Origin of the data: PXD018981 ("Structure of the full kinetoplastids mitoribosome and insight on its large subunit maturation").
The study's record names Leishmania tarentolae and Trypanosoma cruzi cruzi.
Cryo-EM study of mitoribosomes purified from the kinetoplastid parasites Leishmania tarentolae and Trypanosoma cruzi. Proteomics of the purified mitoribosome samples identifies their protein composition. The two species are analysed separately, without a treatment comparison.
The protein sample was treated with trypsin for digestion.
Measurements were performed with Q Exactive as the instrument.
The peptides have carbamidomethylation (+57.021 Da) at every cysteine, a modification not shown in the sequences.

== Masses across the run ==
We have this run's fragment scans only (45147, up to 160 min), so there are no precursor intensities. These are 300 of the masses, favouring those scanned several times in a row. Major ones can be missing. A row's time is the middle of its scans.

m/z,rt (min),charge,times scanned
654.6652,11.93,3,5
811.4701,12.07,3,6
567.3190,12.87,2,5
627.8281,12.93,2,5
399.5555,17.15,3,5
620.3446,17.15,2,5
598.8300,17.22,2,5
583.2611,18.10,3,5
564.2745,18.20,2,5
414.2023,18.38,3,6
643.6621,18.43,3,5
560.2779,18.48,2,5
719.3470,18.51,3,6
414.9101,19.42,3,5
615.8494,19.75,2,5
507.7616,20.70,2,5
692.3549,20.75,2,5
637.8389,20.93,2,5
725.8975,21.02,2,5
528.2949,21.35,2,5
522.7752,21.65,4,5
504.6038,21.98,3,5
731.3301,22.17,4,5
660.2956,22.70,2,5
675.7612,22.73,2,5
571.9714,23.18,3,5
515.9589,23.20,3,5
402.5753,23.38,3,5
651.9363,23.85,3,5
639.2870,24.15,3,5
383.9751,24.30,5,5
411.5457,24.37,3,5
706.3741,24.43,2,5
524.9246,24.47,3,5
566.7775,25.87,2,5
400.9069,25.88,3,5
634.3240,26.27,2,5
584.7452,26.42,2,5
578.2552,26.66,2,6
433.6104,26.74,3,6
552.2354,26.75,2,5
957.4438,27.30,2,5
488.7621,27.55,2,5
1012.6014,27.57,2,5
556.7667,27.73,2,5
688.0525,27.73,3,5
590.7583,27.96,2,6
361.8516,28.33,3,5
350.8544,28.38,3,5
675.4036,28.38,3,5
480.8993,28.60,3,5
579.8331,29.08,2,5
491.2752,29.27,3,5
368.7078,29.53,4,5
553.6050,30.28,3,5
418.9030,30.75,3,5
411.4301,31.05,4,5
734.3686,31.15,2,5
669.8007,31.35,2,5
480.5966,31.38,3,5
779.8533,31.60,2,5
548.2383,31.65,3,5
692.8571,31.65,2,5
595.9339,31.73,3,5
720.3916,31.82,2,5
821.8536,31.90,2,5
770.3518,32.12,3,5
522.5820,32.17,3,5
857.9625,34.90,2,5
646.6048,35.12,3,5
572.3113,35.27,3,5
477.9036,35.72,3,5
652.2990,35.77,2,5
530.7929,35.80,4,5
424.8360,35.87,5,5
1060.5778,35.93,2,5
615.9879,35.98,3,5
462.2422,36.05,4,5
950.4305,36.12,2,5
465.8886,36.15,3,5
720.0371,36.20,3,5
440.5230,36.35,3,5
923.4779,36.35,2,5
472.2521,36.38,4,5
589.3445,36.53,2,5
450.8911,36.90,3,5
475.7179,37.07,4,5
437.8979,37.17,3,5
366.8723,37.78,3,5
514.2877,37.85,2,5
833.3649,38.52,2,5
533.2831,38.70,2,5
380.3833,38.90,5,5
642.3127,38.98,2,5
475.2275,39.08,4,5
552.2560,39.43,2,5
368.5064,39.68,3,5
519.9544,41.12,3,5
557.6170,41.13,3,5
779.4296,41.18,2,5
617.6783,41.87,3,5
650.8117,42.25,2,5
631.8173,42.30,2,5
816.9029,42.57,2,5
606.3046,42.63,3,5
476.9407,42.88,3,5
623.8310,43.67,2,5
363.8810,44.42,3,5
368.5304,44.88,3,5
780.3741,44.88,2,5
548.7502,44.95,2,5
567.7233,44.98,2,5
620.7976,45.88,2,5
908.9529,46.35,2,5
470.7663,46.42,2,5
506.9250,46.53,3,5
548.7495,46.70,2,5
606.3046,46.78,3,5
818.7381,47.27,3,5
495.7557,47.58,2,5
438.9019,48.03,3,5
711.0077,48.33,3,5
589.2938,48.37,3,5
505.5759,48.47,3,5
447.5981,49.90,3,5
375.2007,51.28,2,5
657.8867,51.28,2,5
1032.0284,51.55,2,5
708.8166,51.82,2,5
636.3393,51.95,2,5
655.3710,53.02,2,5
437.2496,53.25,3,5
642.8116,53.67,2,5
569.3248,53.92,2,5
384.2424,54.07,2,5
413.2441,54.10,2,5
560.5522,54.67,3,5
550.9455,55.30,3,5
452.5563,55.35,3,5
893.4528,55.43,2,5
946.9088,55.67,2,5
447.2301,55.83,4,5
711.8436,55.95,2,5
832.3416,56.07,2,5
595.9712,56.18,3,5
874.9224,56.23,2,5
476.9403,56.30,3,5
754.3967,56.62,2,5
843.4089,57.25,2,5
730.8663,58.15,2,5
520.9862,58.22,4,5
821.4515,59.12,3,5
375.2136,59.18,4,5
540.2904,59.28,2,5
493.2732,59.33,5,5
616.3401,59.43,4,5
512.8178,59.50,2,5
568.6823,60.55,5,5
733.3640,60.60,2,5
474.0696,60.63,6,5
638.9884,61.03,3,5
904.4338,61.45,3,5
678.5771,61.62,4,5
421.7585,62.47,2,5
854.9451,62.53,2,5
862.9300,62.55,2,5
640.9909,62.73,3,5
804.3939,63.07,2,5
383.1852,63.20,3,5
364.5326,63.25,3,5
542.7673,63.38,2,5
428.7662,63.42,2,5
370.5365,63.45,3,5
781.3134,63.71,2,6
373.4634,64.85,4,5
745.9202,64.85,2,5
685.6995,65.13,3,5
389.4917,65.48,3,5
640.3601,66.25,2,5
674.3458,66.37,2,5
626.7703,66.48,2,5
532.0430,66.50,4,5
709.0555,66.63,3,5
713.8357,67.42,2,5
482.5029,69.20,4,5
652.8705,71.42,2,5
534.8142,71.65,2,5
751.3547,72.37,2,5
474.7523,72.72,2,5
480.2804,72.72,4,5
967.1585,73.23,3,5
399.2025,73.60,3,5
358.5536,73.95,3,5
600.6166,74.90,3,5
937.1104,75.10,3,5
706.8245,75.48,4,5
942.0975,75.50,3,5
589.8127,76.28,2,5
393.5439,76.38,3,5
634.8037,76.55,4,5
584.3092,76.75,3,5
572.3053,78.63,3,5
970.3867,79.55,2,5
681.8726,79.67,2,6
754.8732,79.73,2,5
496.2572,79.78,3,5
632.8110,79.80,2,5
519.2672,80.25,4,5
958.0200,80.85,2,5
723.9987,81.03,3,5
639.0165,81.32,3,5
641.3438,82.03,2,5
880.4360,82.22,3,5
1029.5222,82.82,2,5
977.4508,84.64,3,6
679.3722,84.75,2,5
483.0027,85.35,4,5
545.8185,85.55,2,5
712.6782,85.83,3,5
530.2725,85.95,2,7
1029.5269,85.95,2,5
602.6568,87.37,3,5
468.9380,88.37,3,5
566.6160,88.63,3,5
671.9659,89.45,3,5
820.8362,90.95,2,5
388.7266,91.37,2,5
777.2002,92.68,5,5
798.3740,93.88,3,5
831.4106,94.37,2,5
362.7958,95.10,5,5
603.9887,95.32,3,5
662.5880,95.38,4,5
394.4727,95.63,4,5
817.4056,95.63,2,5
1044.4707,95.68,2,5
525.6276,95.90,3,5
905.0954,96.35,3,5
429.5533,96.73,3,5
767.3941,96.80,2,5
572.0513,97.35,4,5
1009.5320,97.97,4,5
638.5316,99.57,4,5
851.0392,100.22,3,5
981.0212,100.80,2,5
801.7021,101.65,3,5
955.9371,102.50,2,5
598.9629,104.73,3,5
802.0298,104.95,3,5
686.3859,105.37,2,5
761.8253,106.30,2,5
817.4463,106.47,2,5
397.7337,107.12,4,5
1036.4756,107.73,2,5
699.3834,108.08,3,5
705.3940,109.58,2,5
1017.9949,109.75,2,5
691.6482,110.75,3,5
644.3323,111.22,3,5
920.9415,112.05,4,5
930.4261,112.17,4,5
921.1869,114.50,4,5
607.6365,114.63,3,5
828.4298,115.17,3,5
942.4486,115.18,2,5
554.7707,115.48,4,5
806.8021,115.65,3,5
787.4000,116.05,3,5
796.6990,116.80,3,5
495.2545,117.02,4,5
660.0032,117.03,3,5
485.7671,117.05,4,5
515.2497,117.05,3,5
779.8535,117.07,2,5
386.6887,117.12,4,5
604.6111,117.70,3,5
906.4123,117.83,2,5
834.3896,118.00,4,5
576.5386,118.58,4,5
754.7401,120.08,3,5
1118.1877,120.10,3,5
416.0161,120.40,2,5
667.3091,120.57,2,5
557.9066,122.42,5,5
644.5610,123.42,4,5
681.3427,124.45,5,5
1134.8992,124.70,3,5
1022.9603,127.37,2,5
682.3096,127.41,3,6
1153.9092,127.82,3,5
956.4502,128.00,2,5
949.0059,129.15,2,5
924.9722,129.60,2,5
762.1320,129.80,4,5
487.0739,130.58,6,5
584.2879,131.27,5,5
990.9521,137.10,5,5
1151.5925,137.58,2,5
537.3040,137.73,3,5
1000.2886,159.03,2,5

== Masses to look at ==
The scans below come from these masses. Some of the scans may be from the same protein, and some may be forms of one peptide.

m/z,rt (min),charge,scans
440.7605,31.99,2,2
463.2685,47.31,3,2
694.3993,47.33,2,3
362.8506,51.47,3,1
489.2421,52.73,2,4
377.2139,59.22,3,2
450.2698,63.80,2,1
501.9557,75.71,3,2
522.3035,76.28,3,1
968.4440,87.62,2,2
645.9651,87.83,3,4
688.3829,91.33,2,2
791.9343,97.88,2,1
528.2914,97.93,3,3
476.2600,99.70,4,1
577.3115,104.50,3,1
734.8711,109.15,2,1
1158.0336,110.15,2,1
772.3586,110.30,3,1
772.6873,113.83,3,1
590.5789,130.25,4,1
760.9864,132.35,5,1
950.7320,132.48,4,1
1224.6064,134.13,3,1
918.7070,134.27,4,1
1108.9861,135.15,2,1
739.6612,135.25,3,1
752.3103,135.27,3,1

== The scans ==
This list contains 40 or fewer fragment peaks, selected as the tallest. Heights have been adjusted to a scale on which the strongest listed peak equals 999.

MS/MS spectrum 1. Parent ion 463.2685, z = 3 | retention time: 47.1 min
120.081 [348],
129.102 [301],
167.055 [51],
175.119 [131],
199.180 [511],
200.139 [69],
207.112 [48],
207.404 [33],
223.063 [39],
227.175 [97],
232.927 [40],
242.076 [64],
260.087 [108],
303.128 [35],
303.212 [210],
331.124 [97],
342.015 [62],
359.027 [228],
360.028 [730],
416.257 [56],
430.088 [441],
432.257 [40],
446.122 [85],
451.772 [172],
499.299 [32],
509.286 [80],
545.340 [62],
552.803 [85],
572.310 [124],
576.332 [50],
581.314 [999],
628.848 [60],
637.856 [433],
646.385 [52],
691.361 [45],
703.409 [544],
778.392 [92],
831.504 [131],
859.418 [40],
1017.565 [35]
Fragment ions: y1 +R = 175.119 | y2 +K = 303.212 | y3 +E = 432.257 | y4 +L = 545.340 | y5 +T = 646.385 | y6 +G = 703.409 | y7 +K = 831.504 | y7²⁺ = 416.257 | y8²⁺ +A = 451.772 | y9 +D = 1017.565 | y9²⁺ = 509.286 | y10²⁺ +S = 552.803 | y11²⁺ +G = 581.314 | y12²⁺ +L = 637.856 | b2 +LL = 227.175 | y11-H2O²⁺ = 572.310 | y12-H2O²⁺ = 628.848 | a2 = 199.180 | internal-AK = 200.139 | internal-GSD-H2O = 242.076 | internal-GSD = 260.087 | internal-GSDA = 331.124
Interpretation: LLGSDAKGTLEKR
Est. probability: 99%
From: Uncharacterized protein (C3747_28g48, A0A2V2X570, Trypanosoma cruzi)

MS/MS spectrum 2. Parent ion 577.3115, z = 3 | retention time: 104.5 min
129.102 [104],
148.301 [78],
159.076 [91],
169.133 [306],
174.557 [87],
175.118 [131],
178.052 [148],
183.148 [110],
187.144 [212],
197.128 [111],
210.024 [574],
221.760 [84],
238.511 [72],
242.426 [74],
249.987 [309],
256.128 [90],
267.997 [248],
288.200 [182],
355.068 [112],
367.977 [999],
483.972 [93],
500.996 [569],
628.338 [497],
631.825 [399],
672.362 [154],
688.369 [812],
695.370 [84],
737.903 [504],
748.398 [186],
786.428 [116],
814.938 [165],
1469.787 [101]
Fragment ions: y1 +R = 175.118 | y2 +L = 288.200 | y5 +PNE = 628.338 | y10²⁺ = 631.825 | y11²⁺ +L = 688.369 | y12²⁺ +V = 737.903 | y13²⁺ +P = 786.428 | y14²⁺ +G = 814.938 | b2 +TG = 159.076 | b3 +P = 256.128
Interpretation: TGPVLSYRLDPNELR
Est. probability: 99%
From: Squalene monooxygenase (ECC02_006453, A0A7J6Y291, Trypanosoma cruzi)

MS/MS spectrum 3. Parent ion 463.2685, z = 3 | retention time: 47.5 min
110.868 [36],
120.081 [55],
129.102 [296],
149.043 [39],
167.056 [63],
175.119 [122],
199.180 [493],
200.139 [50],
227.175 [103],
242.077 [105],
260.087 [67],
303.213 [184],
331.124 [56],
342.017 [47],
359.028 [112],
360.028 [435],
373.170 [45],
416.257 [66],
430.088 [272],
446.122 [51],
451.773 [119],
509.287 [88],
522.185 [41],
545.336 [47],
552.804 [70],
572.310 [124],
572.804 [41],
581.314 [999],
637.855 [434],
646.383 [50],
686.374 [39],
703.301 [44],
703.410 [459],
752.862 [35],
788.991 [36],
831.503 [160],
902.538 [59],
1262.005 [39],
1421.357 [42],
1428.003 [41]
The same precursor as scan 1 and at about the same time. Shared peaks include that scan's y6, y7, y7²⁺, y8²⁺, y9²⁺, y10²⁺, y11²⁺ and y12²⁺.
Fragment ions: y1 +R = 175.119 | y2 +K = 303.213 | y4 +LE = 545.336 | y5 +T = 646.383 | y6 +G = 703.410 | y7 +K = 831.503 | y7²⁺ = 416.257 | y8 +A = 902.538 | y8²⁺ = 451.773 | y9²⁺ +D = 509.287 | y10²⁺ +S = 552.804 | y11²⁺ +G = 581.314 | y12²⁺ +L = 637.855 | b2 +LL = 227.175 | y11-H2O²⁺ = 572.310 | y11-NH3²⁺ = 572.804 | a2 = 199.180 | internal-AK = 200.139 | internal-GSD-H2O = 242.077 | internal-GSD = 260.087 | internal-GSDA = 331.124 | internal-LGSD = 373.170
Interpretation: LLGSDAKGTLEKR
Est. probability: 99%
From: Uncharacterized protein (C3747_28g48, A0A2V2X570, Trypanosoma cruzi)

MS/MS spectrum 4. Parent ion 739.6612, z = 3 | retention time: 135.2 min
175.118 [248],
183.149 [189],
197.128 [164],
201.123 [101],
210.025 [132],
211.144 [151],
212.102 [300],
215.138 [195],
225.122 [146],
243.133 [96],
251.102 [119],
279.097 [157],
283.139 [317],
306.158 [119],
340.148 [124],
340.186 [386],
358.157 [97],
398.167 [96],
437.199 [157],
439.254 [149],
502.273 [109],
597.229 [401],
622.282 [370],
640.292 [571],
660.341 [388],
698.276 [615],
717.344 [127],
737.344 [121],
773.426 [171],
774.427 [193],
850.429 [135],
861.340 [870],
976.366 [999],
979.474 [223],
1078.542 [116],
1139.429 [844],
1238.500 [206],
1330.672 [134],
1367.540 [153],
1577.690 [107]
Fragment ions: y1 +R = 175.118 | y2 +M = 306.158 | y3 +M = 437.199 | y4 +C = 597.229 | y5 +T = 698.276 | y6 +Y = 861.340 | y7 +D = 976.366 | y8 +Y = 1139.429 | y9 +V = 1238.500 | y10 +E = 1367.540 | b2 +EL = 243.133 | b3 +D = 358.157 | b6 +PNA = 640.292 | b7 +P = 737.344 | b8 +L = 850.429 | b9 +E = 979.474 | b10 +V = 1078.542 | b2-H2O = 225.122 | b3-H2O = 340.148 | b6-H2O = 622.282 | a2 = 215.138 | internal-PL-CO = 183.149 | internal-PL = 211.144 | internal-PN = 212.102 | internal-YD-CO = 251.102 | internal-YD = 279.097 | internal-PNA = 283.139 | internal-PLE = 340.186 | internal-DPNA = 398.167 | internal-PLEV = 439.254 | internal-PLEVYD = 717.344
Interpretation: ELDPNAPLEVYDYTCMMR
Est. probability: 99%
From: Uncharacterized protein (C3747_28g48, A0A2V2X570, Trypanosoma cruzi)

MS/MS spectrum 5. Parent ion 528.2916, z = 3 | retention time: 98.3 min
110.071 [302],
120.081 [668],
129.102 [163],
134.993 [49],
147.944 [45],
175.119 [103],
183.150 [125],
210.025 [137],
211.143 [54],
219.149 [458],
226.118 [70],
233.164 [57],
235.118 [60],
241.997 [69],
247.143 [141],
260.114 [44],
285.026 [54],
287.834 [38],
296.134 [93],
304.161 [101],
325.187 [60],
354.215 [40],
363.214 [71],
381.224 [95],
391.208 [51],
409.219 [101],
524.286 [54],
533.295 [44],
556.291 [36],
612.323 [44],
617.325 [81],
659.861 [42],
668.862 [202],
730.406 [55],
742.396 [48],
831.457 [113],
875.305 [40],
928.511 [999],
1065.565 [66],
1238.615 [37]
Fragment ions: y1 +R = 175.119 | y2 +E = 304.161 | y5 +ALE = 617.325 | y6 +L = 730.406 | y7 +T = 831.457 | y8 +P = 928.511 | y9 +H = 1065.565 | y9²⁺ = 533.295 | y11²⁺ +GT = 612.323 | y12²⁺ +L = 668.862 | y13²⁺ +F = 742.396 | b2 +VF = 247.143 | y9-H2O²⁺ = 524.286 | y12-H2O²⁺ = 659.861 | a2 = 219.149 | internal-HP = 235.118 | internal-GTH = 296.134 | internal-LGTH = 409.219 | Imm-H = 110.071 | Imm-F = 120.081
Interpretation: VFLGTHPTLALEER
Est. probability: 99%
From: Uncharacterized protein (C3747_28g48, A0A2V2X570, Trypanosoma cruzi)

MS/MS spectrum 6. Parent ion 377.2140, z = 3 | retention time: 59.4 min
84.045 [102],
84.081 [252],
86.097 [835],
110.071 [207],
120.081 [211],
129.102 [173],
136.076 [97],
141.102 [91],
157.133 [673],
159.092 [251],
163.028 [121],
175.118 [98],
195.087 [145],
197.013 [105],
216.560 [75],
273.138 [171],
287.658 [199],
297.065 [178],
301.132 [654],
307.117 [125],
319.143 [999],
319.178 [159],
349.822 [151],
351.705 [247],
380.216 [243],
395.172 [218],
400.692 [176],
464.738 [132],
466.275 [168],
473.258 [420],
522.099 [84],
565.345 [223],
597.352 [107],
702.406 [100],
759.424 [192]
Fragment ions: y3 +YRK = 466.275 | y4 +V = 565.345 | y5 +H = 702.406 | y5²⁺ = 351.705 | y6 +G = 759.424 | y6²⁺ = 380.216 | y7²⁺ +W = 473.258 | y1-H2O = 129.102 | y7-NH3²⁺ = 464.738 | a2 = 157.133 | internal-GH = 195.087 | Imm-K-NH3 = 84.081 | Imm-L/I = 86.097 | Imm-H = 110.071 | Imm-Y = 136.076 | Imm-W = 159.092
Interpretation: ALWGHVYRK
Est. probability: 99%
From: Uncharacterized protein (C3747_28g48, A0A2V2X570, Trypanosoma cruzi)

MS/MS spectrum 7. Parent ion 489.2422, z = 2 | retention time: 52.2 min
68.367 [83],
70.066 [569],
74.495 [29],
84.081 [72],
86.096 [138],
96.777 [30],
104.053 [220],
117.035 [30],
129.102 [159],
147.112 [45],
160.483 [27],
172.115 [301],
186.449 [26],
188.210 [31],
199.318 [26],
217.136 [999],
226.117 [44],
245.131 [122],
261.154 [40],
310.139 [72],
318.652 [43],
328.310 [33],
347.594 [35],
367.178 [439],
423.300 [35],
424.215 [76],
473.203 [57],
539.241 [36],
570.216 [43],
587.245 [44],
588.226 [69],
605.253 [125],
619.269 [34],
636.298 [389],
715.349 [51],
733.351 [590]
Fragment ions: y1 +K = 147.112 | y2 +N = 261.154 | y3 +Y = 424.215 | y4 +D = 539.241 | y5 +P = 636.298 | y5²⁺ = 318.652 | y6 +P = 733.351 | y6²⁺ = 367.178 | b2 +MI = 245.131 | y1-H2O = 129.102 | y5-NH3 = 619.269 | y5-NH3²⁺ = 310.139 | a2 = 217.136 | internal-PPDY = 473.203 | internal-PPDYN = 587.245 | Imm-P = 70.066 | Imm-K-NH3 = 84.081 | Imm-L/I = 86.096 | Imm-M = 104.053
Interpretation: MIPPDYNK
Est. probability: 99%
From: Uncharacterized protein (C3747_28g48, A0A2V2X570, Trypanosoma cruzi)

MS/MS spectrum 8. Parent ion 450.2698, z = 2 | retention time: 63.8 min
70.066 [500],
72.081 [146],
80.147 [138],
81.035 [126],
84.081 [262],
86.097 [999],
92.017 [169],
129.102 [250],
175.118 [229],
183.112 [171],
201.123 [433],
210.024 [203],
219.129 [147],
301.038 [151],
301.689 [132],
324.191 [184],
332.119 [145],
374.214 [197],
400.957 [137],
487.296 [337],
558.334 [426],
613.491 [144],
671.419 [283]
Fragment ions: y1 +R = 175.118 | y3 +QA = 374.214 | y4 +L = 487.296 | y5 +A = 558.334 | y6 +L = 671.419 | b3-H2O = 324.191 | a2 = 201.123 | Imm-V = 72.081 | Imm-L/I = 86.097
Interpretation: EVLALQAR
Est. probability: 95%
From: Uncharacterized protein (C3747_31g243, A0A2V2X2M0, Trypanosoma cruzi)

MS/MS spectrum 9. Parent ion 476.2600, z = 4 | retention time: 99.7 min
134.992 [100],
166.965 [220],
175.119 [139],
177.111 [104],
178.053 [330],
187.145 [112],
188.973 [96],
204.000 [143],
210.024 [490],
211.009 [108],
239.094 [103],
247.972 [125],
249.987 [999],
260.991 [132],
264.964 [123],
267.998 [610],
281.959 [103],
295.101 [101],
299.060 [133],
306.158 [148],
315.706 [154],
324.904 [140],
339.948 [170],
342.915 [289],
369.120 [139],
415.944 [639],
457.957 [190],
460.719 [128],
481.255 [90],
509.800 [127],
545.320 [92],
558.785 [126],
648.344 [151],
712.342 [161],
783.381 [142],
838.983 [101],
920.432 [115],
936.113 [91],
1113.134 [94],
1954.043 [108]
Fragment ions: y1 +R = 175.119 | y5 = 712.342 | y6 +A = 783.381 | y7 +H = 920.432 | y7²⁺ = 460.719 | y9²⁺ +PV = 558.785 | b4 = 545.320
Interpretation: FLRQLQPVHAWYSTR
Est. probability: 90%
From: Uncharacterized protein (C3747_28g48, A0A2V2X570, Trypanosoma cruzi)

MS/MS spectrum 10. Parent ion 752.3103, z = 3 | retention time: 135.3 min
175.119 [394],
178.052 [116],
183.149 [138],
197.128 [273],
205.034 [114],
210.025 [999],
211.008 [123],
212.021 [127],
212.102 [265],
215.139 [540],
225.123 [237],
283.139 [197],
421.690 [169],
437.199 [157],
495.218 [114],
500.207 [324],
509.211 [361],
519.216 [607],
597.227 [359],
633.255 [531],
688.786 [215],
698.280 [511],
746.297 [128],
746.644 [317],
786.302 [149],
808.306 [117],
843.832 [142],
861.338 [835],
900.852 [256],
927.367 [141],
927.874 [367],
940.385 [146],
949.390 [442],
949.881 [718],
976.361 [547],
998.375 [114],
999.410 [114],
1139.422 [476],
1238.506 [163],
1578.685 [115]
Compared with scan 4, this peptide measures about 37.95 Da heavier. Recurring here: that scan's y1, y3, y4, y5, y6, y7, y8 and y9.
Fragment ions: y1 +R = 175.119 | y3 +MM = 437.199 | y4 +C = 597.227 | y5 +T = 698.280 | y6 +Y = 861.338 | y7 +D = 976.361 | y8 +Y = 1139.422 | y9 +V = 1238.506 | y12²⁺ +PLE[+37.9469] = 808.306 | y13²⁺ +A = 843.832 | y14²⁺ +N = 900.852 | y15²⁺ +P = 949.390 | y15³⁺ = 633.255 | y15-H2O²⁺ = 940.385 | y16-NH3²⁺ = 998.375 | b2-H2O = 225.123 | b9-H2O = 999.410 | a2 = 215.139 | p-H2O³⁺ = 746.297 | p-NH3³⁺ = 746.644 | internal-PN = 212.102 | internal-PNA = 283.139
Interpretation: ELDPNAPLEVYDYTCMMR plus a calcium ion in place of two protons (+37.947 Da), site not determined
Est. probability: 90%
From: Uncharacterized protein (C3747_28g48, A0A2V2X570, Trypanosoma cruzi)

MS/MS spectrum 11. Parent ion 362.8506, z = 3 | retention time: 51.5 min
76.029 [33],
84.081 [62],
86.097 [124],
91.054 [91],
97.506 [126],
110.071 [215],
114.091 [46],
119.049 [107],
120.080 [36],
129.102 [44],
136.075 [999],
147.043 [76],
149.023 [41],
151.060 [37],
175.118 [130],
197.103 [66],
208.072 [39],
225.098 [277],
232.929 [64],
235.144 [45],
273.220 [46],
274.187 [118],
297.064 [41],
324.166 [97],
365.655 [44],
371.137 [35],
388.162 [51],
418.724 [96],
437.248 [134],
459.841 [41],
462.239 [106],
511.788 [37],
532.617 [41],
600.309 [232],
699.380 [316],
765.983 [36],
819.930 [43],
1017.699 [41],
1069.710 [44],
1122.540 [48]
Fragment ions: y1 +R = 175.118 | y2 +V = 274.187 | y3 +Y = 437.248 | y4 +Y = 600.309 | y5 +V = 699.380 | y6²⁺ +H = 418.724 | y7²⁺ +S = 462.239 | b3 +YSH = 388.162 | internal-SH-CO = 197.103 | internal-SH = 225.098 | internal-SHV = 324.166 | Imm-H = 110.071 | Imm-Y = 136.075
Interpretation: YSHVYYVR
Est. probability: 99%
From: Uncharacterized protein (C3747_28g48, A0A2V2X570, Trypanosoma cruzi)

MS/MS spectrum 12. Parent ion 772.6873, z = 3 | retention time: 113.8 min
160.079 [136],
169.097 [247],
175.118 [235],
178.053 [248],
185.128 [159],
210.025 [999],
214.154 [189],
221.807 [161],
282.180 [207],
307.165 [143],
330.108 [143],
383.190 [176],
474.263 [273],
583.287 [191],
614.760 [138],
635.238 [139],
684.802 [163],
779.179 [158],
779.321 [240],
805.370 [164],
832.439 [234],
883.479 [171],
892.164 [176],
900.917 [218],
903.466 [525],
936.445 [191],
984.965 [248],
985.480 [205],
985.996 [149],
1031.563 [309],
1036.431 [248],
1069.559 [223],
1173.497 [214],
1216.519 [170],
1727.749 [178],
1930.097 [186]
Fragment ions: y1 +R = 175.118 | y4 +IGE = 474.263 | y7 +N[+0.9840]TD = 805.370 | y9 +AC = 1036.431 | y10 +H = 1173.497 | y15²⁺ = 900.917 | y16²⁺ +A = 936.445 | y17²⁺ +P = 984.965 | b15 = 1727.749 | y13-NH3²⁺ = 779.321 | b3-H2O = 330.108 | internal-PAL = 282.180
Interpretation: MTDPALLQCLHACN[+0.9840]TDIGER
Est. probability: 85%
From: Uncharacterized protein (C3747_28g48, A0A2V2X570, Trypanosoma cruzi)

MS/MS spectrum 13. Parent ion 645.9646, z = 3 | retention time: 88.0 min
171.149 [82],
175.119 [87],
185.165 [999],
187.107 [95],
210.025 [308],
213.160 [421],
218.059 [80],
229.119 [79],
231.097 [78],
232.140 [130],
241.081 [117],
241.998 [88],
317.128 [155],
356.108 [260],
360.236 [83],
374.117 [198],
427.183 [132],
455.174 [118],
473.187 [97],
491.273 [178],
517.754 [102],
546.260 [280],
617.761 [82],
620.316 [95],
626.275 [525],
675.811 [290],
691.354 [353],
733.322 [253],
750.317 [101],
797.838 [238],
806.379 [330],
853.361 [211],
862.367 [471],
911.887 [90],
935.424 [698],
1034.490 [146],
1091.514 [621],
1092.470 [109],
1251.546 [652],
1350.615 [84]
Fragment ions: y1 +R = 175.119 | y2 +G = 232.140 | y3 +K = 360.236 | y4 +M = 491.273 | y5 +E = 620.316 | y6 +A = 691.354 | y7 +D = 806.379 | y8 +E = 935.424 | y9 +V = 1034.490 | y9²⁺ = 517.754 | y10 +G = 1091.514 | y10²⁺ = 546.260 | y11 +C = 1251.546 | y11²⁺ = 626.275 | y12 +V = 1350.615 | y12²⁺ = 675.811 | y13²⁺ +D = 733.322 | y14²⁺ +E = 797.838 | y15²⁺ +E = 862.367 | b2 +LV = 213.160 | y11-NH3²⁺ = 617.761 | y15-H2O²⁺ = 853.361 | a2 = 185.165 | internal-CG = 218.059 | internal-VE = 229.119 | internal-VCG = 317.128 | internal-EED-H2O = 356.108 | internal-EED = 374.117 | internal-VEED = 473.187
Interpretation: LVEEDVCGVEDAEMKGR
Est. probability: 99%
From: Uncharacterized protein (C3747_28g48, A0A2V2X570, Trypanosoma cruzi)

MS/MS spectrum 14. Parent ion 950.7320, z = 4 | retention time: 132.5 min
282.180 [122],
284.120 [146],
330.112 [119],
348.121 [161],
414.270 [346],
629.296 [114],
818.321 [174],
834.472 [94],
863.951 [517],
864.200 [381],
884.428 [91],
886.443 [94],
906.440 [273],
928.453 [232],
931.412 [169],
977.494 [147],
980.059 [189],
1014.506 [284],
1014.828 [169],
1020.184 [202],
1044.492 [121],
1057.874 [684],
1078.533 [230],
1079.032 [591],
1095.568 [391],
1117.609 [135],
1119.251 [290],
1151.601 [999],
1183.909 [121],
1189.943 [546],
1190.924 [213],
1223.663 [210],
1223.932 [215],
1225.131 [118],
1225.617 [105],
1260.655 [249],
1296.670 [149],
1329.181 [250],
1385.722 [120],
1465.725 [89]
Fragment ions: y17²⁺ = 980.059 | y21²⁺ = 1225.131 | y22²⁺ +A = 1260.655 | y23²⁺ +H = 1329.181 | y24²⁺ +L = 1385.722 | y25²⁺ +C = 1465.725 | y25³⁺ = 977.494 | y26³⁺ +Q = 1020.184 | y27³⁺ +L = 1057.874 | y28³⁺ +L = 1095.568 | y29³⁺ +A = 1119.251 | y30³⁺ +P = 1151.601 | y30⁴⁺ = 863.951 | y31³⁺ +D = 1189.943 | b3 +MTD = 348.121 | b6 +PAL = 629.296 | b3-H2O = 330.112 | internal-PAL = 282.180 | y30⁴⁺ isotope = 864.200
Interpretation: MTDPALLQCLHACNTDIGERLQYEVGQLQVAKK
Est. probability: 90%
From: Uncharacterized protein (C3747_28g48, A0A2V2X570, Trypanosoma cruzi)

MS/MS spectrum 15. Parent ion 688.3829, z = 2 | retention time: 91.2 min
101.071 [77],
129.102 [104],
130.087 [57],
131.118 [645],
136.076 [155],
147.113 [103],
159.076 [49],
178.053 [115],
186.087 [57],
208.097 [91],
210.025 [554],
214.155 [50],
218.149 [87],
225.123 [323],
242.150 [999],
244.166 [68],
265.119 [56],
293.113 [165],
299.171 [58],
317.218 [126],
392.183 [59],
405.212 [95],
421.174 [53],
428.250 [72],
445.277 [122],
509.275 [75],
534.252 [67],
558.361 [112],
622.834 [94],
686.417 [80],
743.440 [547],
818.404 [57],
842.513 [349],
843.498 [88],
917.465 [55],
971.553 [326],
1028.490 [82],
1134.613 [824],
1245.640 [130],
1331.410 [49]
Fragment ions: y1 +K = 147.113 | y2 +A = 218.149 | y3 +V = 317.218 | y4 +Q = 445.277 | y5 +L = 558.361 | y6 +Q = 686.417 | y7 +G = 743.440 | y8 +V = 842.513 | y9 +E = 971.553 | y10 +Y = 1134.613 | b2 +LQ = 242.150 | b3 +Y = 405.212 | b4 +E = 534.252 | b7 +VGQ = 818.404 | y1-H2O = 129.102 | y1-NH3 = 130.087 | y4-NH3 = 428.250 | y11-NH3 = 1245.640 | y11-H2O²⁺ = 622.834 | b2-NH3 = 225.123 | a2 = 214.155 | internal-GQ = 186.087 | internal-YE-CO = 265.119 | internal-YE = 293.113 | internal-GQL = 299.171 | internal-YEV = 392.183 | internal-QYE = 421.174 | Imm-Q = 101.071 | Imm-Y = 136.076
Interpretation: LQYEVGQLQVAK
Est. probability: 99%
From: Uncharacterized protein (C3747_28g48, A0A2V2X570, Trypanosoma cruzi)

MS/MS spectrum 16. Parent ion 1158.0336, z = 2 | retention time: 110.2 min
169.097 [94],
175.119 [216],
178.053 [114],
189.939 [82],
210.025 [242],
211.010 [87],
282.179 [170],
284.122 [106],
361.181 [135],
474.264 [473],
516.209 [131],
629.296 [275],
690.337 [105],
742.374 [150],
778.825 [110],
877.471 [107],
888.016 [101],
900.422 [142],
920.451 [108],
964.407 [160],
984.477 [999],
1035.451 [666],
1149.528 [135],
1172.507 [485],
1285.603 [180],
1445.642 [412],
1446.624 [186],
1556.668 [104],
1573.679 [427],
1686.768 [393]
Relative to scan 12, the neutral mass is about 0.99 Da lighter. Shared peaks include that scan's y1 and y4. Shifted by that mass, divided by the ion's charge: scan 12's y9 to 1035.451, y10 to 1172.507, y15²⁺ to 900.422, y17²⁺ to 984.477.
Fragment ions: y1 +R = 175.119 | y3 +GE = 361.181 | y4 +I = 474.264 | y6 +TD = 690.337 | y8 +CN = 964.407 | y9 +A = 1035.451 | y10 +H = 1172.507 | y11 +L = 1285.603 | y12 +C = 1445.642 | y13 +Q = 1573.679 | y14 +L = 1686.768 | y15²⁺ +L = 900.422 | y17²⁺ +PA = 984.477 | b5 = 516.209 | b6 +L = 629.296 | b7 +L = 742.374 | y13-NH3 = 1556.668 | y13-NH3²⁺ = 778.825 | p-NH3²⁺ = 1149.528 | internal-PA = 169.097 | internal-PAL = 282.179 | internal-DPA = 284.122
Interpretation: MTDPALLQCLHACNTDIGER
Est. probability: 99%
From: Uncharacterized protein (C3747_28g48, A0A2V2X570, Trypanosoma cruzi)

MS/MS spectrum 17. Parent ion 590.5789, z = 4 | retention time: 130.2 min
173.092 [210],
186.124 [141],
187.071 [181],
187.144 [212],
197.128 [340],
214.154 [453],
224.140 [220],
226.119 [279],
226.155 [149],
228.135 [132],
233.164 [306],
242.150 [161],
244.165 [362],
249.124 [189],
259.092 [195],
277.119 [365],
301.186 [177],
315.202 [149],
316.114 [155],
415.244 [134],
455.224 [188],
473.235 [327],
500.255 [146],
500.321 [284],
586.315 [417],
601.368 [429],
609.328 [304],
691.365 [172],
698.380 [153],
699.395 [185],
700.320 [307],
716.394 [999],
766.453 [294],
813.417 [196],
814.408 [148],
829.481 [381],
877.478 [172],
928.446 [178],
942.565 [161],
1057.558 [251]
Fragment ions: y2 +PK = 244.165 | y3 +A = 315.202 | y5 +GK = 500.321 | y6 +T = 601.368 | y6²⁺ = 301.186 | y7 +D = 716.394 | y8 +L = 829.481 | y8²⁺ = 415.244 | y9 +L = 942.565 | b2 +QL = 242.150 | y2-H2O = 226.155 | y7-H2O = 698.380 | b2-H2O = 224.140 | b4-H2O = 500.255 | b7-H2O = 813.417 | b7-NH3 = 814.408 | b8-H2O = 928.446 | a2 = 214.154 | internal-GK = 186.124 | internal-FE-CO = 249.124 | internal-EE = 259.092 | internal-FE = 277.119
Interpretation: QLFEEAIDKQLTLLDTGKAPK with an M+1 precursor
Est. probability: 90%
From: Uncharacterized protein (C3747_28g48, A0A2V2X570, Trypanosoma cruzi)

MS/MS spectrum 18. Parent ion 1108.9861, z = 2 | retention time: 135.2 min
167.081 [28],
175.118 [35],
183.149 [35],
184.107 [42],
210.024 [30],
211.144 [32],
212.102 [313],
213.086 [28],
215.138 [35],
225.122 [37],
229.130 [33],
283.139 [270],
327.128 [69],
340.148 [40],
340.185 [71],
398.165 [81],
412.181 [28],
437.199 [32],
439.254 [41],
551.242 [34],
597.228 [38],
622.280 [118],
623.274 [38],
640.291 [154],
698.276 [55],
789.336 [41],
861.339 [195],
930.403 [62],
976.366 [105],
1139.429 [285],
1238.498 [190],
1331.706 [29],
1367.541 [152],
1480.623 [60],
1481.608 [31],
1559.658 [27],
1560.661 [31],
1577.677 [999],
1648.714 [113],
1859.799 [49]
Same neutral mass as scan 4, in a different charge state and at about the same time. Recurring here: that scan's y3, y4, y5, y6, y7, y8, y9 and y10.
Fragment ions: y1 +R = 175.118 | y3 +MM = 437.199 | y4 +C = 597.228 | y5 +T = 698.276 | y6 +Y = 861.339 | y7 +D = 976.366 | y8 +Y = 1139.429 | y9 +V = 1238.498 | y10 +E = 1367.541 | y11 +L = 1480.623 | y12 +P = 1577.677 | y12²⁺ = 789.336 | y13 +A = 1648.714 | y15 +PN = 1859.799 | y15²⁺ = 930.403 | b6 = 640.291 | y12-H2O = 1559.658 | y12-NH3 = 1560.661 | b2-H2O = 225.122 | b3-H2O = 340.148 | b5-H2O = 551.242 | b6-H2O = 622.280 | a2 = 215.138 | internal-PL-CO = 183.149 | internal-PN-CO = 184.107 | internal-PL = 211.144 | internal-PN = 212.102 | internal-DP = 213.086 | internal-PNA = 283.139 | internal-DPN = 327.128 | internal-PLE = 340.185 | internal-DPNA = 398.165 | internal-PLEV = 439.254
Interpretation: ELDPNAPLEVYDYTCMMR
Est. probability: 99%
From: Uncharacterized protein (C3747_28g48, A0A2V2X570, Trypanosoma cruzi)

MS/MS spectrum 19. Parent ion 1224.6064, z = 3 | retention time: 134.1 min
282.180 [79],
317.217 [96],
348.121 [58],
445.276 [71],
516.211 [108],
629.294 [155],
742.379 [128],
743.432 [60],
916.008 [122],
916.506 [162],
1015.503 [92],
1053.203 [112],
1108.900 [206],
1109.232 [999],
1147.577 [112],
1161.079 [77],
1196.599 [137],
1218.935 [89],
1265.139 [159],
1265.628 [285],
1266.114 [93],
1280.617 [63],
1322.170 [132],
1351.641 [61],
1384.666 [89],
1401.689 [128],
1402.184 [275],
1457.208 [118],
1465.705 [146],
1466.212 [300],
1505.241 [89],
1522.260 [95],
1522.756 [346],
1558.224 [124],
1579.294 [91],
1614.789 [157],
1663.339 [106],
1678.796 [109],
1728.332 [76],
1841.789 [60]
Relative to scan 14, the neutral mass is about 128.10 Da lighter. Recurring here: that scan's b3 and b6. Shifted by that mass, divided by the ion's charge: that scan's y17²⁺ to 916.008 (y16²⁺ here), y21²⁺ to 1161.079 (y20²⁺ here), y22²⁺ to 1196.599 (y21²⁺ here), y23²⁺ to 1265.139 (y22²⁺ here), y25²⁺ to 1401.689 (y24²⁺ here).
Fragment ions: y3 +VAK = 317.217 | y4 +Q = 445.276 | y7 +GQL = 743.432 | y16²⁺ = 916.008 | y20²⁺ = 1161.079 | y21²⁺ +A = 1196.599 | y22²⁺ +H = 1265.139 | y24²⁺ +CL = 1401.689 | y25²⁺ +Q = 1465.705 | y26²⁺ +L = 1522.260 | y29³⁺ +PAL = 1108.900 | b3 +MTD = 348.121 | b5 +PA = 516.211 | b6 +L = 629.294 | b7 +L = 742.379 | b11 = 1280.617 | b12 +A = 1351.641 | b16 = 1841.789 | y25-NH3²⁺ = 1457.208 | p-NH3³⁺ = 1218.935 | internal-PAL = 282.180 | y16²⁺ isotope = 916.506 | y24²⁺ isotope = 1402.184 | y25²⁺ isotope = 1466.212
Interpretation: MTDPALLQCLHACNTDIGERLQYEVGQLQVAK
Est. probability: 90%
From: Uncharacterized protein (C3747_28g48, A0A2V2X570, Trypanosoma cruzi)

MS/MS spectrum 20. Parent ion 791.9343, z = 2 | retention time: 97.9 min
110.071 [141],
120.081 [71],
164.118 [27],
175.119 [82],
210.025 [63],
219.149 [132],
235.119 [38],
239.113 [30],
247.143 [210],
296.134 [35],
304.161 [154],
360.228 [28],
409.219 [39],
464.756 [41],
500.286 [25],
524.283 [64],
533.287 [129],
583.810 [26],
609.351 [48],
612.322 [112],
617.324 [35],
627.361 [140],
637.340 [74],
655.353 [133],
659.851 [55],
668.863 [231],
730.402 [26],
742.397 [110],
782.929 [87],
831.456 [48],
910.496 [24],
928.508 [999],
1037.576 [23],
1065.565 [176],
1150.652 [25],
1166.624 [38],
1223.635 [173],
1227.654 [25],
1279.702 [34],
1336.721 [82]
Same neutral mass as scan 5, at another charge and at about the same time. Shared peaks include that scan's y6, y7, y8, y9, y9²⁺, y11²⁺, y12²⁺ and y13²⁺.
Fragment ions: y1 +R = 175.119 | y2 +E = 304.161 | y5 +ALE = 617.324 | y6 +L = 730.402 | y7 +T = 831.456 | y8 +P = 928.508 | y8²⁺ = 464.756 | y9 +H = 1065.565 | y9²⁺ = 533.287 | y10 +T = 1166.624 | y10²⁺ = 583.810 | y11 +G = 1223.635 | y11²⁺ = 612.322 | y12 +L = 1336.721 | y12²⁺ = 668.863 | y13²⁺ +F = 742.397 | b2 +VF = 247.143 | b3 +L = 360.228 | b6 +GTH = 655.353 | b10 = 1037.576 | b11 +L = 1150.652 | b12 +E = 1279.702 | y8-H2O = 910.496 | y9-H2O²⁺ = 524.283 | y12-H2O²⁺ = 659.851 | b5-H2O = 500.286 | b6-H2O = 637.340 | a2 = 219.149 | a6 = 627.361 | p-H2O²⁺ = 782.929 | internal-HP = 235.119 | internal-TH = 239.113 | internal-GTH = 296.134 | internal-LGTH = 409.219 | Imm-H = 110.071 | Imm-F = 120.081
Interpretation: VFLGTHPTLALEER
Est. probability: 99%
From: Uncharacterized protein (C3747_28g48, A0A2V2X570, Trypanosoma cruzi)

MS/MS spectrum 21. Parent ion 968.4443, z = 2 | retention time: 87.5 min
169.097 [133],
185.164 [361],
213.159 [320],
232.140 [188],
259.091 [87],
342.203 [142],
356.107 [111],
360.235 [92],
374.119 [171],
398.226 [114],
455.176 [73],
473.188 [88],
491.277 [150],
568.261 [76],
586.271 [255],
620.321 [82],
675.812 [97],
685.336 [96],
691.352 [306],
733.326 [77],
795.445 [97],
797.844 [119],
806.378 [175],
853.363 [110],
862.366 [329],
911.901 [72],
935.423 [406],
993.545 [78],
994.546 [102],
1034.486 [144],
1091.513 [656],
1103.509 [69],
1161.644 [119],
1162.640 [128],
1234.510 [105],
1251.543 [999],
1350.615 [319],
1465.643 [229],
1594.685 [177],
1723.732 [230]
The same neutral mass as scan 13, in a different charge state. Shared peaks include that scan's y9, y10, y11, y12, y12²⁺, y13²⁺, y14²⁺ and y15²⁺.
Fragment ions: y2 +GR = 232.140 | y3 +K = 360.235 | y4 +M = 491.277 | y5 +E = 620.321 | y6 +A = 691.352 | y7 +D = 806.378 | y8 +E = 935.423 | y9 +V = 1034.486 | y10 +G = 1091.513 | y11 +C = 1251.543 | y12 +V = 1350.615 | y12²⁺ = 675.812 | y13 +D = 1465.643 | y13²⁺ = 733.326 | y14 +E = 1594.685 | y14²⁺ = 797.844 | y15 +E = 1723.732 | y15²⁺ = 862.366 | y16²⁺ +V = 911.901 | b2 +LV = 213.159 | b3 +E = 342.203 | b5 +ED = 586.271 | b6 +V = 685.336 | y11-NH3 = 1234.510 | y15-H2O²⁺ = 853.363 | b5-H2O = 568.261 | a2 = 185.164 | internal-EE = 259.091 | internal-EED-H2O = 356.107 | internal-EED = 374.119 | internal-VEED = 473.188
Interpretation: LVEEDVCGVEDAEMKGR
Est. probability: 99%
From: Uncharacterized protein (C3747_28g48, A0A2V2X570, Trypanosoma cruzi)

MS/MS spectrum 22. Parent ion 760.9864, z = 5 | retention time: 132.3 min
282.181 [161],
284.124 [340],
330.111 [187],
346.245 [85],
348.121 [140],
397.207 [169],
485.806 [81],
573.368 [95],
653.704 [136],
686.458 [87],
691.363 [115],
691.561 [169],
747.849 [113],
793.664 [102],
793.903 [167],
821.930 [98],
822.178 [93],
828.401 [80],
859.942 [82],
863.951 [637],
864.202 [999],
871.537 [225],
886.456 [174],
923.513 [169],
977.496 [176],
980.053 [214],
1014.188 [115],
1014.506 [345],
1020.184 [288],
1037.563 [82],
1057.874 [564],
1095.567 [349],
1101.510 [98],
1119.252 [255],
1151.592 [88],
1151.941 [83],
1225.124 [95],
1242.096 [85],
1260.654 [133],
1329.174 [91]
Fragment ions: y3 +AKK = 346.245 | y5 +QV = 573.368 | y6 +L = 686.458 | y8 +GQ = 871.537 | y9²⁺ +V = 485.806 | y16²⁺ = 923.513 | y17²⁺ +I = 980.053 | y17³⁺ = 653.704 | y18²⁺ +D = 1037.563 | y21²⁺ +CNT = 1225.124 | y22²⁺ +A = 1260.654 | y23²⁺ +H = 1329.174 | y23³⁺ = 886.456 | y25³⁺ +CL = 977.496 | y26³⁺ +Q = 1020.184 | y27³⁺ +L = 1057.874 | y28³⁺ +L = 1095.567 | y29³⁺ +A = 1119.252 | y30³⁺ +P = 1151.592 | y30⁵⁺ = 691.363 | b3 +MTD = 348.121 | b3-H2O = 330.111 | internal-PAL = 282.181 | internal-DPA = 284.124 | internal-DPAL = 397.207 | y30⁵⁺ isotope = 691.561
Interpretation: MTDPALLQCLHACNTDIGERLQYEVGQLQVAKK with an M+1 precursor
Est. probability: 98%
From: Uncharacterized protein (C3747_28g48, A0A2V2X570, Trypanosoma cruzi)

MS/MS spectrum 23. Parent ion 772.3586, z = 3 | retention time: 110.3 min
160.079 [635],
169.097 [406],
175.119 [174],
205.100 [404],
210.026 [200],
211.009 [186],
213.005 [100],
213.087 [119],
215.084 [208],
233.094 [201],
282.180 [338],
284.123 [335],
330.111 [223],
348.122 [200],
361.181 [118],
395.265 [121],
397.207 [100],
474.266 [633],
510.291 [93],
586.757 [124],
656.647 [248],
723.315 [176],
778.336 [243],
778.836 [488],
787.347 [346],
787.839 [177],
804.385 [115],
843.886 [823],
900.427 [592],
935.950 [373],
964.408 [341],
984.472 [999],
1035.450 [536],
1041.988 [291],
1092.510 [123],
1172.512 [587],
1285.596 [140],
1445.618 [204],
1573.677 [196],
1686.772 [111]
The same neutral mass as scan 16, at another charge and at about the same time. Shared peaks include scan 16's y9, y10, y11, y12, y13, y14, y15²⁺ and y17²⁺.
Fragment ions: y1 +R = 175.119 | y3 +GE = 361.181 | y4 +I = 474.266 | y7 +NTD = 804.385 | y8 +C = 964.408 | y9 +A = 1035.450 | y10 +H = 1172.512 | y10²⁺ = 586.757 | y11 +L = 1285.596 | y12 +C = 1445.618 | y12²⁺ = 723.315 | y13 +Q = 1573.677 | y13²⁺ = 787.347 | y14 +L = 1686.772 | y14²⁺ = 843.886 | y15²⁺ +L = 900.427 | y16²⁺ +A = 935.950 | y17²⁺ +P = 984.472 | y17³⁺ = 656.647 | y18²⁺ +D = 1041.988 | y19²⁺ +T = 1092.510 | b2 +MT = 233.094 | b3 +D = 348.122 | y13-H2O²⁺ = 778.336 | y13-NH3²⁺ = 778.836 | b2-H2O = 215.084 | b3-H2O = 330.111 | a2 = 205.100 | internal-PA = 169.097 | internal-DP = 213.087 | internal-PAL = 282.180 | internal-DPA = 284.123 | internal-PALL = 395.265 | internal-DPAL = 397.207
Interpretation: MTDPALLQCLHACNTDIGER
Est. probability: 99%
From: Uncharacterized protein (C3747_28g48, A0A2V2X570, Trypanosoma cruzi)

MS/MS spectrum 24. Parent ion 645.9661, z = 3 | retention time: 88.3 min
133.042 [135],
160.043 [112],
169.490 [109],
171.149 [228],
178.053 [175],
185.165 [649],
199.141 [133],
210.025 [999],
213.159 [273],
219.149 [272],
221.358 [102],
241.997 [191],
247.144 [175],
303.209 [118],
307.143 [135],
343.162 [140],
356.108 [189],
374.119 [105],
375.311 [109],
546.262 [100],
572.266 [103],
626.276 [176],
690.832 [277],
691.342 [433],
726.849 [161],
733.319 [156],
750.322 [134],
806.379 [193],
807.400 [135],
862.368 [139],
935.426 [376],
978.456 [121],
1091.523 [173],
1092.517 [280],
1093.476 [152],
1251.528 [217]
The same neutral mass as scan 21, in a different charge state. The peaks in common include that scan's b2, y6, y7, y8, y10, y11, y13²⁺ and y15²⁺.
Fragment ions: y6 = 691.342 | y7 +D = 806.379 | y8 +E = 935.426 | y10 +GV = 1091.523 | y10²⁺ = 546.262 | y11 +C = 1251.528 | y11²⁺ = 626.276 | y13²⁺ +DV = 733.319 | y15²⁺ +EE = 862.368 | b2 +LV = 213.159 | a2 = 185.165 | internal-EED-H2O = 356.108 | internal-EED = 374.119 | Imm-C(cam) = 133.042
Interpretation: LVEEDVCGVEDAEMKGR
Est. probability: 90%
From: Uncharacterized protein (C3747_28g48, A0A2V2X570, Trypanosoma cruzi)

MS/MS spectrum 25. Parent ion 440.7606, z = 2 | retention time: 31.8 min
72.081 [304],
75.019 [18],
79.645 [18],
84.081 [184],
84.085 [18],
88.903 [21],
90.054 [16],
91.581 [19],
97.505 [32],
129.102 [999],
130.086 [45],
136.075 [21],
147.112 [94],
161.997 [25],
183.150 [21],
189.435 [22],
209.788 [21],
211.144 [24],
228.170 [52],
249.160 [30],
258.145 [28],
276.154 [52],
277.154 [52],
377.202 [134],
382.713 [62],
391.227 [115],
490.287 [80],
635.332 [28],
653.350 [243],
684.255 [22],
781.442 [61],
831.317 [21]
Fragment ions: y1 +K = 147.112 | y2 +E = 276.154 | y3 +T = 377.202 | y4 +L = 490.287 | y5 +Y = 653.350 | y6 +K = 781.442 | b2 +VK = 228.170 | b3 +Y = 391.227 | y1-H2O = 129.102 | y1-NH3 = 130.086 | y2-H2O = 258.145 | y5-H2O = 635.332 | y6-NH3²⁺ = 382.713 | b2-NH3 = 211.144 | internal-YL-CO = 249.160 | internal-YL = 277.154 | Imm-V = 72.081 | Imm-K-NH3 = 84.081 | Imm-Y = 136.075
Interpretation: VKYLTEK
Est. probability: 99%
From: Uncharacterized protein (C3747_28g48, A0A2V2X570, Trypanosoma cruzi)

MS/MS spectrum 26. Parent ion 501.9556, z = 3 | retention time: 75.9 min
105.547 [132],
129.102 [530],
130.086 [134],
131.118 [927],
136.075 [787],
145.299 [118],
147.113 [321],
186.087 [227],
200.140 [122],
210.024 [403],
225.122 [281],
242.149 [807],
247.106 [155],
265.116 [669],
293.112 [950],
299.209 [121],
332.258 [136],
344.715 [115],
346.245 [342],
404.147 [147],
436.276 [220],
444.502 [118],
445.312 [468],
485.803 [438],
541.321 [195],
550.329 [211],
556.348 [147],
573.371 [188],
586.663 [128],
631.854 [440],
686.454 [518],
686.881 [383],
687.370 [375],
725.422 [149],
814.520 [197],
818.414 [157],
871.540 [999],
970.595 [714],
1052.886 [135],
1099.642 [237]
Compared with scan 15, the neutral mass is about 128.09 Da heavier. The peaks in common include scan 15's b2, b7 and y1. Moved by the same mass: scan 15's y2 to 346.245 (y3 here), y3 to 445.312 (y4 here), y4 to 573.371 (y5 here), y5 to 686.454 (y6 here), y6 to 814.520 (y7 here).
Fragment ions: y1 +K = 147.113 | y3 +AK = 346.245 | y4 +V = 445.312 | y5 +Q = 573.371 | y6 +L = 686.454 | y7 +Q = 814.520 | y8 +G = 871.540 | y8²⁺ = 436.276 | y9 +V = 970.595 | y9²⁺ = 485.803 | y10 +E = 1099.642 | y10²⁺ = 550.329 | y11²⁺ +Y = 631.854 | b2 +LQ = 242.149 | b7 = 818.414 | y1-H2O = 129.102 | y1-NH3 = 130.086 | y5-NH3 = 556.348 | y10-H2O²⁺ = 541.321 | y12-H2O²⁺ = 686.881 | y12-NH3²⁺ = 687.370 | b2-NH3 = 225.122 | internal-GQ = 186.087 | internal-AK = 200.140 | internal-YE-CO = 265.116 | internal-YE = 293.112 | internal-VAK = 299.209 | Imm-Y = 136.075
Interpretation: LQYEVGQLQVAKK
Est. probability: 99%
From: Uncharacterized protein (C3747_28g48, A0A2V2X570, Trypanosoma cruzi)

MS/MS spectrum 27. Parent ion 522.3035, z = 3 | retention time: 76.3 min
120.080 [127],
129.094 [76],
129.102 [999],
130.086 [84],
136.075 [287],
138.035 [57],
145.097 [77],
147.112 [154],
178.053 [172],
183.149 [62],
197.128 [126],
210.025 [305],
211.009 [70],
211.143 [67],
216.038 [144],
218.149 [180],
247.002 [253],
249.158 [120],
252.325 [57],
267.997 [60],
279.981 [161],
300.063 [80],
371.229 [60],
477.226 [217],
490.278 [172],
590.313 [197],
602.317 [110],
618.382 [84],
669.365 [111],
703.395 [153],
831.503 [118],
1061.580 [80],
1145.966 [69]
Fragment ions: y1 +K = 147.112 | y2 +A = 218.149 | y5 +GSD = 477.226 | y6 +L = 590.313 | y7 +L = 703.395 | y10 +TEK = 1061.580 | y12²⁺ +YL = 669.365 | y1-H2O = 129.102 | y1-NH3 = 130.086 | b2-NH3 = 211.143 | internal-EKL = 371.229 | Imm-Y = 136.075
Interpretation: VKYLTEKLLGSDAK
Est. probability: 99%
From: Uncharacterized protein (C3747_28g48, A0A2V2X570, Trypanosoma cruzi)

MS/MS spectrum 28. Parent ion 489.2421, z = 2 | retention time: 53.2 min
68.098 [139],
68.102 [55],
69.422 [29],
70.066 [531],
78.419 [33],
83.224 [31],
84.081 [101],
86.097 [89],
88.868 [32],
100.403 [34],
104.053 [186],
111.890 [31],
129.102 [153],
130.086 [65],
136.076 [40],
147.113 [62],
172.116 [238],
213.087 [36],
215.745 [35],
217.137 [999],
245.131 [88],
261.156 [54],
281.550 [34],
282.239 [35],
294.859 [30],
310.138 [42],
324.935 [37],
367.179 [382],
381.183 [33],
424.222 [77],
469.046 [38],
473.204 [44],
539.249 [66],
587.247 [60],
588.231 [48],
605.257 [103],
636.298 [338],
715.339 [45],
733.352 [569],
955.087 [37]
The same precursor as scan 7. Shared peaks include that scan's b2, y1, y2, y3, y4, y5, y6 and y6²⁺.
Fragment ions: y1 +K = 147.113 | y2 +N = 261.156 | y3 +Y = 424.222 | y4 +D = 539.249 | y5 +P = 636.298 | y6 +P = 733.352 | y6²⁺ = 367.179 | b2 +MI = 245.131 | y1-H2O = 129.102 | y1-NH3 = 130.086 | y5-NH3²⁺ = 310.138 | y6-H2O = 715.339 | a2 = 217.137 | internal-PD = 213.087 | internal-PPDY = 473.204 | internal-PPDYN = 587.247 | Imm-P = 70.066 | Imm-K-NH3 = 84.081 | Imm-L/I = 86.097 | Imm-M = 104.053 | Imm-Y = 136.076
Interpretation: MIPPDYNK
Est. probability: 99%
From: Uncharacterized protein (C3747_28g48, A0A2V2X570, Trypanosoma cruzi)

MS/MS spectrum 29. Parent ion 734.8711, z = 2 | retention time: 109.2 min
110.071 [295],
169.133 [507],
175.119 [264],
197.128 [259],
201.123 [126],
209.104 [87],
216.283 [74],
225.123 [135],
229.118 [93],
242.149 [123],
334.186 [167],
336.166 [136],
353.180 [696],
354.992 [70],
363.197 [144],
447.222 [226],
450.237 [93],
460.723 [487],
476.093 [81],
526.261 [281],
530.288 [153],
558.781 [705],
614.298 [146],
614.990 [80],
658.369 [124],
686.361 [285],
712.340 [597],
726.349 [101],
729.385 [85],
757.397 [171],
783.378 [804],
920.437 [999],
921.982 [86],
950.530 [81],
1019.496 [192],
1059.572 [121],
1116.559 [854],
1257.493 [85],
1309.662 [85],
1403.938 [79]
Compared with scan 9, the neutral mass is about 433.28 Da lighter. Recurring here: scan 9's y1, y5, y6, y7, y7²⁺ and y9²⁺.
Fragment ions: y1 +R = 175.119 | y3 +ST = 363.197 | y4 +Y = 526.261 | y5 +W = 712.340 | y6 +A = 783.378 | y7 +H = 920.437 | y7²⁺ = 460.723 | y8 +V = 1019.496 | y9 +P = 1116.559 | y9²⁺ = 558.781 | b2 +[-17.0265]-QL = 225.123 | b3 +Q = 353.180 | b4 +P = 450.237 | b6 +VH = 686.361 | b7 +A = 757.397 | y10-NH3²⁺ = 614.298 | a2 = 197.128 | a6 = 658.369 | internal-HA = 209.104 | internal-LQ = 242.149 | internal-PVH = 334.186 | Imm-H = 110.071
Interpretation: [-17.0265]-QLQPVHAWYSTR
Est. probability: 99%
From: Uncharacterized protein (C3747_28g48, A0A2V2X570, Trypanosoma cruzi)

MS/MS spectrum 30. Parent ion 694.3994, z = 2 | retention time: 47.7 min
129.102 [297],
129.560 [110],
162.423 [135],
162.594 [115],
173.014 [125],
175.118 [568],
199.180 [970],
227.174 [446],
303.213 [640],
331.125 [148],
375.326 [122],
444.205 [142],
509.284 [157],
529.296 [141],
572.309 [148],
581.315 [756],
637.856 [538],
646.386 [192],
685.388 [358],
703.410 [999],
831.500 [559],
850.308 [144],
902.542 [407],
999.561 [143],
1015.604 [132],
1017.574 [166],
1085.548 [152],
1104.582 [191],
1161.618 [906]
Same neutral mass as scan 1, in a different charge state. Recurring here: that scan's y2, y5, y6, y7, y9, y9²⁺, y11²⁺ and y12²⁺.
Fragment ions: y1 +R = 175.118 | y2 +K = 303.213 | y5 +TLE = 646.386 | y6 +G = 703.410 | y7 +K = 831.500 | y8 +A = 902.542 | y9 +D = 1017.574 | y9²⁺ = 509.284 | y10 +S = 1104.582 | y11 +G = 1161.618 | y11²⁺ = 581.315 | y12²⁺ +L = 637.856 | b2 +LL = 227.174 | b7 = 685.388 | y9-H2O = 999.561 | y11-H2O²⁺ = 572.309 | a2 = 199.180 | internal-GSDA = 331.125
Interpretation: LLGSDAKGTLEKR
Est. probability: 99%
From: Uncharacterized protein (C3747_28g48, A0A2V2X570, Trypanosoma cruzi)

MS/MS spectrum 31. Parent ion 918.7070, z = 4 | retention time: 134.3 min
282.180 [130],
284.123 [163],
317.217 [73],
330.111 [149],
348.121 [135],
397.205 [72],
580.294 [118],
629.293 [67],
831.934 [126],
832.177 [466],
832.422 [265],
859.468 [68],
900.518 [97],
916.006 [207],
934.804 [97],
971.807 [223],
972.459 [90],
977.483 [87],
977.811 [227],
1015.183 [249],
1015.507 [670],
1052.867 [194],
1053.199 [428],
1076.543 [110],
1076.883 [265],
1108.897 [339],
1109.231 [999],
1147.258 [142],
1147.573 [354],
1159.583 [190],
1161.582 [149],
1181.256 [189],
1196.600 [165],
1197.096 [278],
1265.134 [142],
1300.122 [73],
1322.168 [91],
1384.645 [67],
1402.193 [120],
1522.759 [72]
The same neutral mass as scan 19, in a different charge state and at about the same time. The peaks in common include that scan's b3, b6, y3, y16²⁺, y21²⁺, y22²⁺ and y29³⁺.
Fragment ions: y3 +VAK = 317.217 | y15²⁺ = 859.468 | y16²⁺ +I = 916.006 | y21²⁺ = 1196.600 | y22²⁺ +H = 1265.134 | y24³⁺ +CL = 934.804 | y25³⁺ +Q = 977.483 | y26³⁺ +L = 1015.183 | y27³⁺ +L = 1052.867 | y28³⁺ +A = 1076.543 | y29³⁺ +P = 1108.897 | y30³⁺ +D = 1147.258 | b3 +MTD = 348.121 | b6 +PAL = 629.293 | b3-H2O = 330.111 | internal-PAL = 282.180 | internal-DPA = 284.123 | internal-DPAL = 397.205 | y25³⁺ isotope = 977.811 | y27³⁺ isotope = 1053.199 | y28³⁺ isotope = 1076.883 | y29³⁺ isotope = 1109.231 | y21²⁺ isotope = 1197.096
Interpretation: MTDPALLQCLHACNTDIGERLQYEVGQLQVAK
Est. probability: 90%
From: Uncharacterized protein (C3747_28g48, A0A2V2X570, Trypanosoma cruzi)

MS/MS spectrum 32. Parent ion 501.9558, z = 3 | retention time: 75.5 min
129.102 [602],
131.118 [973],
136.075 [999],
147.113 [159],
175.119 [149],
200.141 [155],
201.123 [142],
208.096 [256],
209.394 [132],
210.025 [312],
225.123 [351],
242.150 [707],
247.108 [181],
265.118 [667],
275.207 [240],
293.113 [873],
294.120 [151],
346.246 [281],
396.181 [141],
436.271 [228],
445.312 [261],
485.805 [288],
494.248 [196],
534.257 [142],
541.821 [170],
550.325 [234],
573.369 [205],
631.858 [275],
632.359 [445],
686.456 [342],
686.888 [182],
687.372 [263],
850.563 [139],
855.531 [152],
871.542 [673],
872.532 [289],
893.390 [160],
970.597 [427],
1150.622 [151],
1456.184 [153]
The same precursor as scan 26 and at about the same time. Shared peaks include scan 26's y5, y6, y8, y8²⁺, y9, y9²⁺, y10²⁺ and y11²⁺.
Fragment ions: y1 +K = 147.113 | y2 +K = 275.207 | y3 +A = 346.246 | y4 +V = 445.312 | y5 +Q = 573.369 | y6 +L = 686.456 | y8 +GQ = 871.542 | y8²⁺ = 436.271 | y9 +V = 970.597 | y9²⁺ = 485.805 | y10²⁺ +E = 550.325 | y11²⁺ +Y = 631.858 | b2 +LQ = 242.150 | b4 +YE = 534.257 | y1-H2O = 129.102 | y10-NH3²⁺ = 541.821 | y12-H2O²⁺ = 686.888 | y12-NH3²⁺ = 687.372 | b2-NH3 = 225.123 | internal-AK = 200.141 | internal-YE-CO = 265.118 | internal-YE = 293.113 | Imm-Y = 136.075
Interpretation: LQYEVGQLQVAKK
Est. probability: 99%
From: Uncharacterized protein (C3747_28g48, A0A2V2X570, Trypanosoma cruzi)

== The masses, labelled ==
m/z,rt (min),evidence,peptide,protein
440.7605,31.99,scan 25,VKYLTEK,Uncharacterized protein (A0A2V2X570)
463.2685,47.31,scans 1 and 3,LLGSDAKGTLEKR,Uncharacterized protein (A0A2V2X570)
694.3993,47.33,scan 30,LLGSDAKGTLEKR,Uncharacterized protein (A0A2V2X570)
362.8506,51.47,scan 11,YSHVYYVR,Uncharacterized protein (A0A2V2X570)
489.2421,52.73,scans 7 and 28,MIPPDYNK,Uncharacterized protein (A0A2V2X570)
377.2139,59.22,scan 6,ALWGHVYRK,Uncharacterized protein (A0A2V2X570)
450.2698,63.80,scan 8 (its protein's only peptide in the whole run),EVLALQAR,Uncharacterized protein (A0A2V2X2M0) (rests on one peptide)
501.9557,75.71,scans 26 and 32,LQYEVGQLQVAKK,Uncharacterized protein (A0A2V2X570)
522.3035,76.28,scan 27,VKYLTEKLLGSDAK,Uncharacterized protein (A0A2V2X570)
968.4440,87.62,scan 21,LVEEDVCGVEDAEMKGR,Uncharacterized protein (A0A2V2X570)
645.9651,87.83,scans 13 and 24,LVEEDVCGVEDAEMKGR,Uncharacterized protein (A0A2V2X570)
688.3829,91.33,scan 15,LQYEVGQLQVAK,Uncharacterized protein (A0A2V2X570)
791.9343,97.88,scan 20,VFLGTHPTLALEER,Uncharacterized protein (A0A2V2X570)
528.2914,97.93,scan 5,VFLGTHPTLALEER,Uncharacterized protein (A0A2V2X570)
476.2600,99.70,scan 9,FLRQLQPVHAWYSTR,Uncharacterized protein (A0A2V2X570)
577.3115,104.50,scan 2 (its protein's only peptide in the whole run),TGPVLSYRLDPNELR,Squalene monooxygenase (A0A7J6Y291) (rests on one peptide)
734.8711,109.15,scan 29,[-17.0265]-QLQPVHAWYSTR,Uncharacterized protein (A0A2V2X570)
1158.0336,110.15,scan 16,MTDPALLQCLHACNTDIGER,Uncharacterized protein (A0A2V2X570)
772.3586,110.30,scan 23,MTDPALLQCLHACNTDIGER,Uncharacterized protein (A0A2V2X570)
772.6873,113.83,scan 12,MTDPALLQCLHACN[+0.9840]TDIGER,Uncharacterized protein (A0A2V2X570)
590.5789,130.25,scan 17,QLFEEAIDKQLTLLDTGKAPK with an M+1 precursor,Uncharacterized protein (A0A2V2X570)
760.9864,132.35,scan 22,MTDPALLQCLHACNTDIGERLQYEVGQLQVAKK with an M+1 precursor,Uncharacterized protein (A0A2V2X570)
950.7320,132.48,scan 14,MTDPALLQCLHACNTDIGERLQYEVGQLQVAKK,Uncharacterized protein (A0A2V2X570)
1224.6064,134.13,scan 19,MTDPALLQCLHACNTDIGERLQYEVGQLQVAK,Uncharacterized protein (A0A2V2X570)
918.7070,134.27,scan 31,MTDPALLQCLHACNTDIGERLQYEVGQLQVAK,Uncharacterized protein (A0A2V2X570)
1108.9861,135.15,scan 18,ELDPNAPLEVYDYTCMMR,Uncharacterized protein (A0A2V2X570)
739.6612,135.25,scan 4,ELDPNAPLEVYDYTCMMR,Uncharacterized protein (A0A2V2X570)
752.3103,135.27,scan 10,ELDPNAPLEVYDYTCMMR + a calcium ion in place of two protons (+37.947 Da) (site open),Uncharacterized protein (A0A2V2X570)

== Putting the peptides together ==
- Scans 1, 3, 4, 5, 6, 7, 9, 10, 11, 12, 13, 14, 15, 16, 17, 18, 19, 20, 21, 22, 23, 24, 25, 26, 27, 28, 29, 30, 31 and 32: 17 peptides of Uncharacterized protein (C3747_28g48, A0A2V2X570, Trypanosoma cruzi). These scans cover residues 18-46, 72-79, 81-134, 143-177, 189-208, 216-223 and 258-266 of its 440 residues.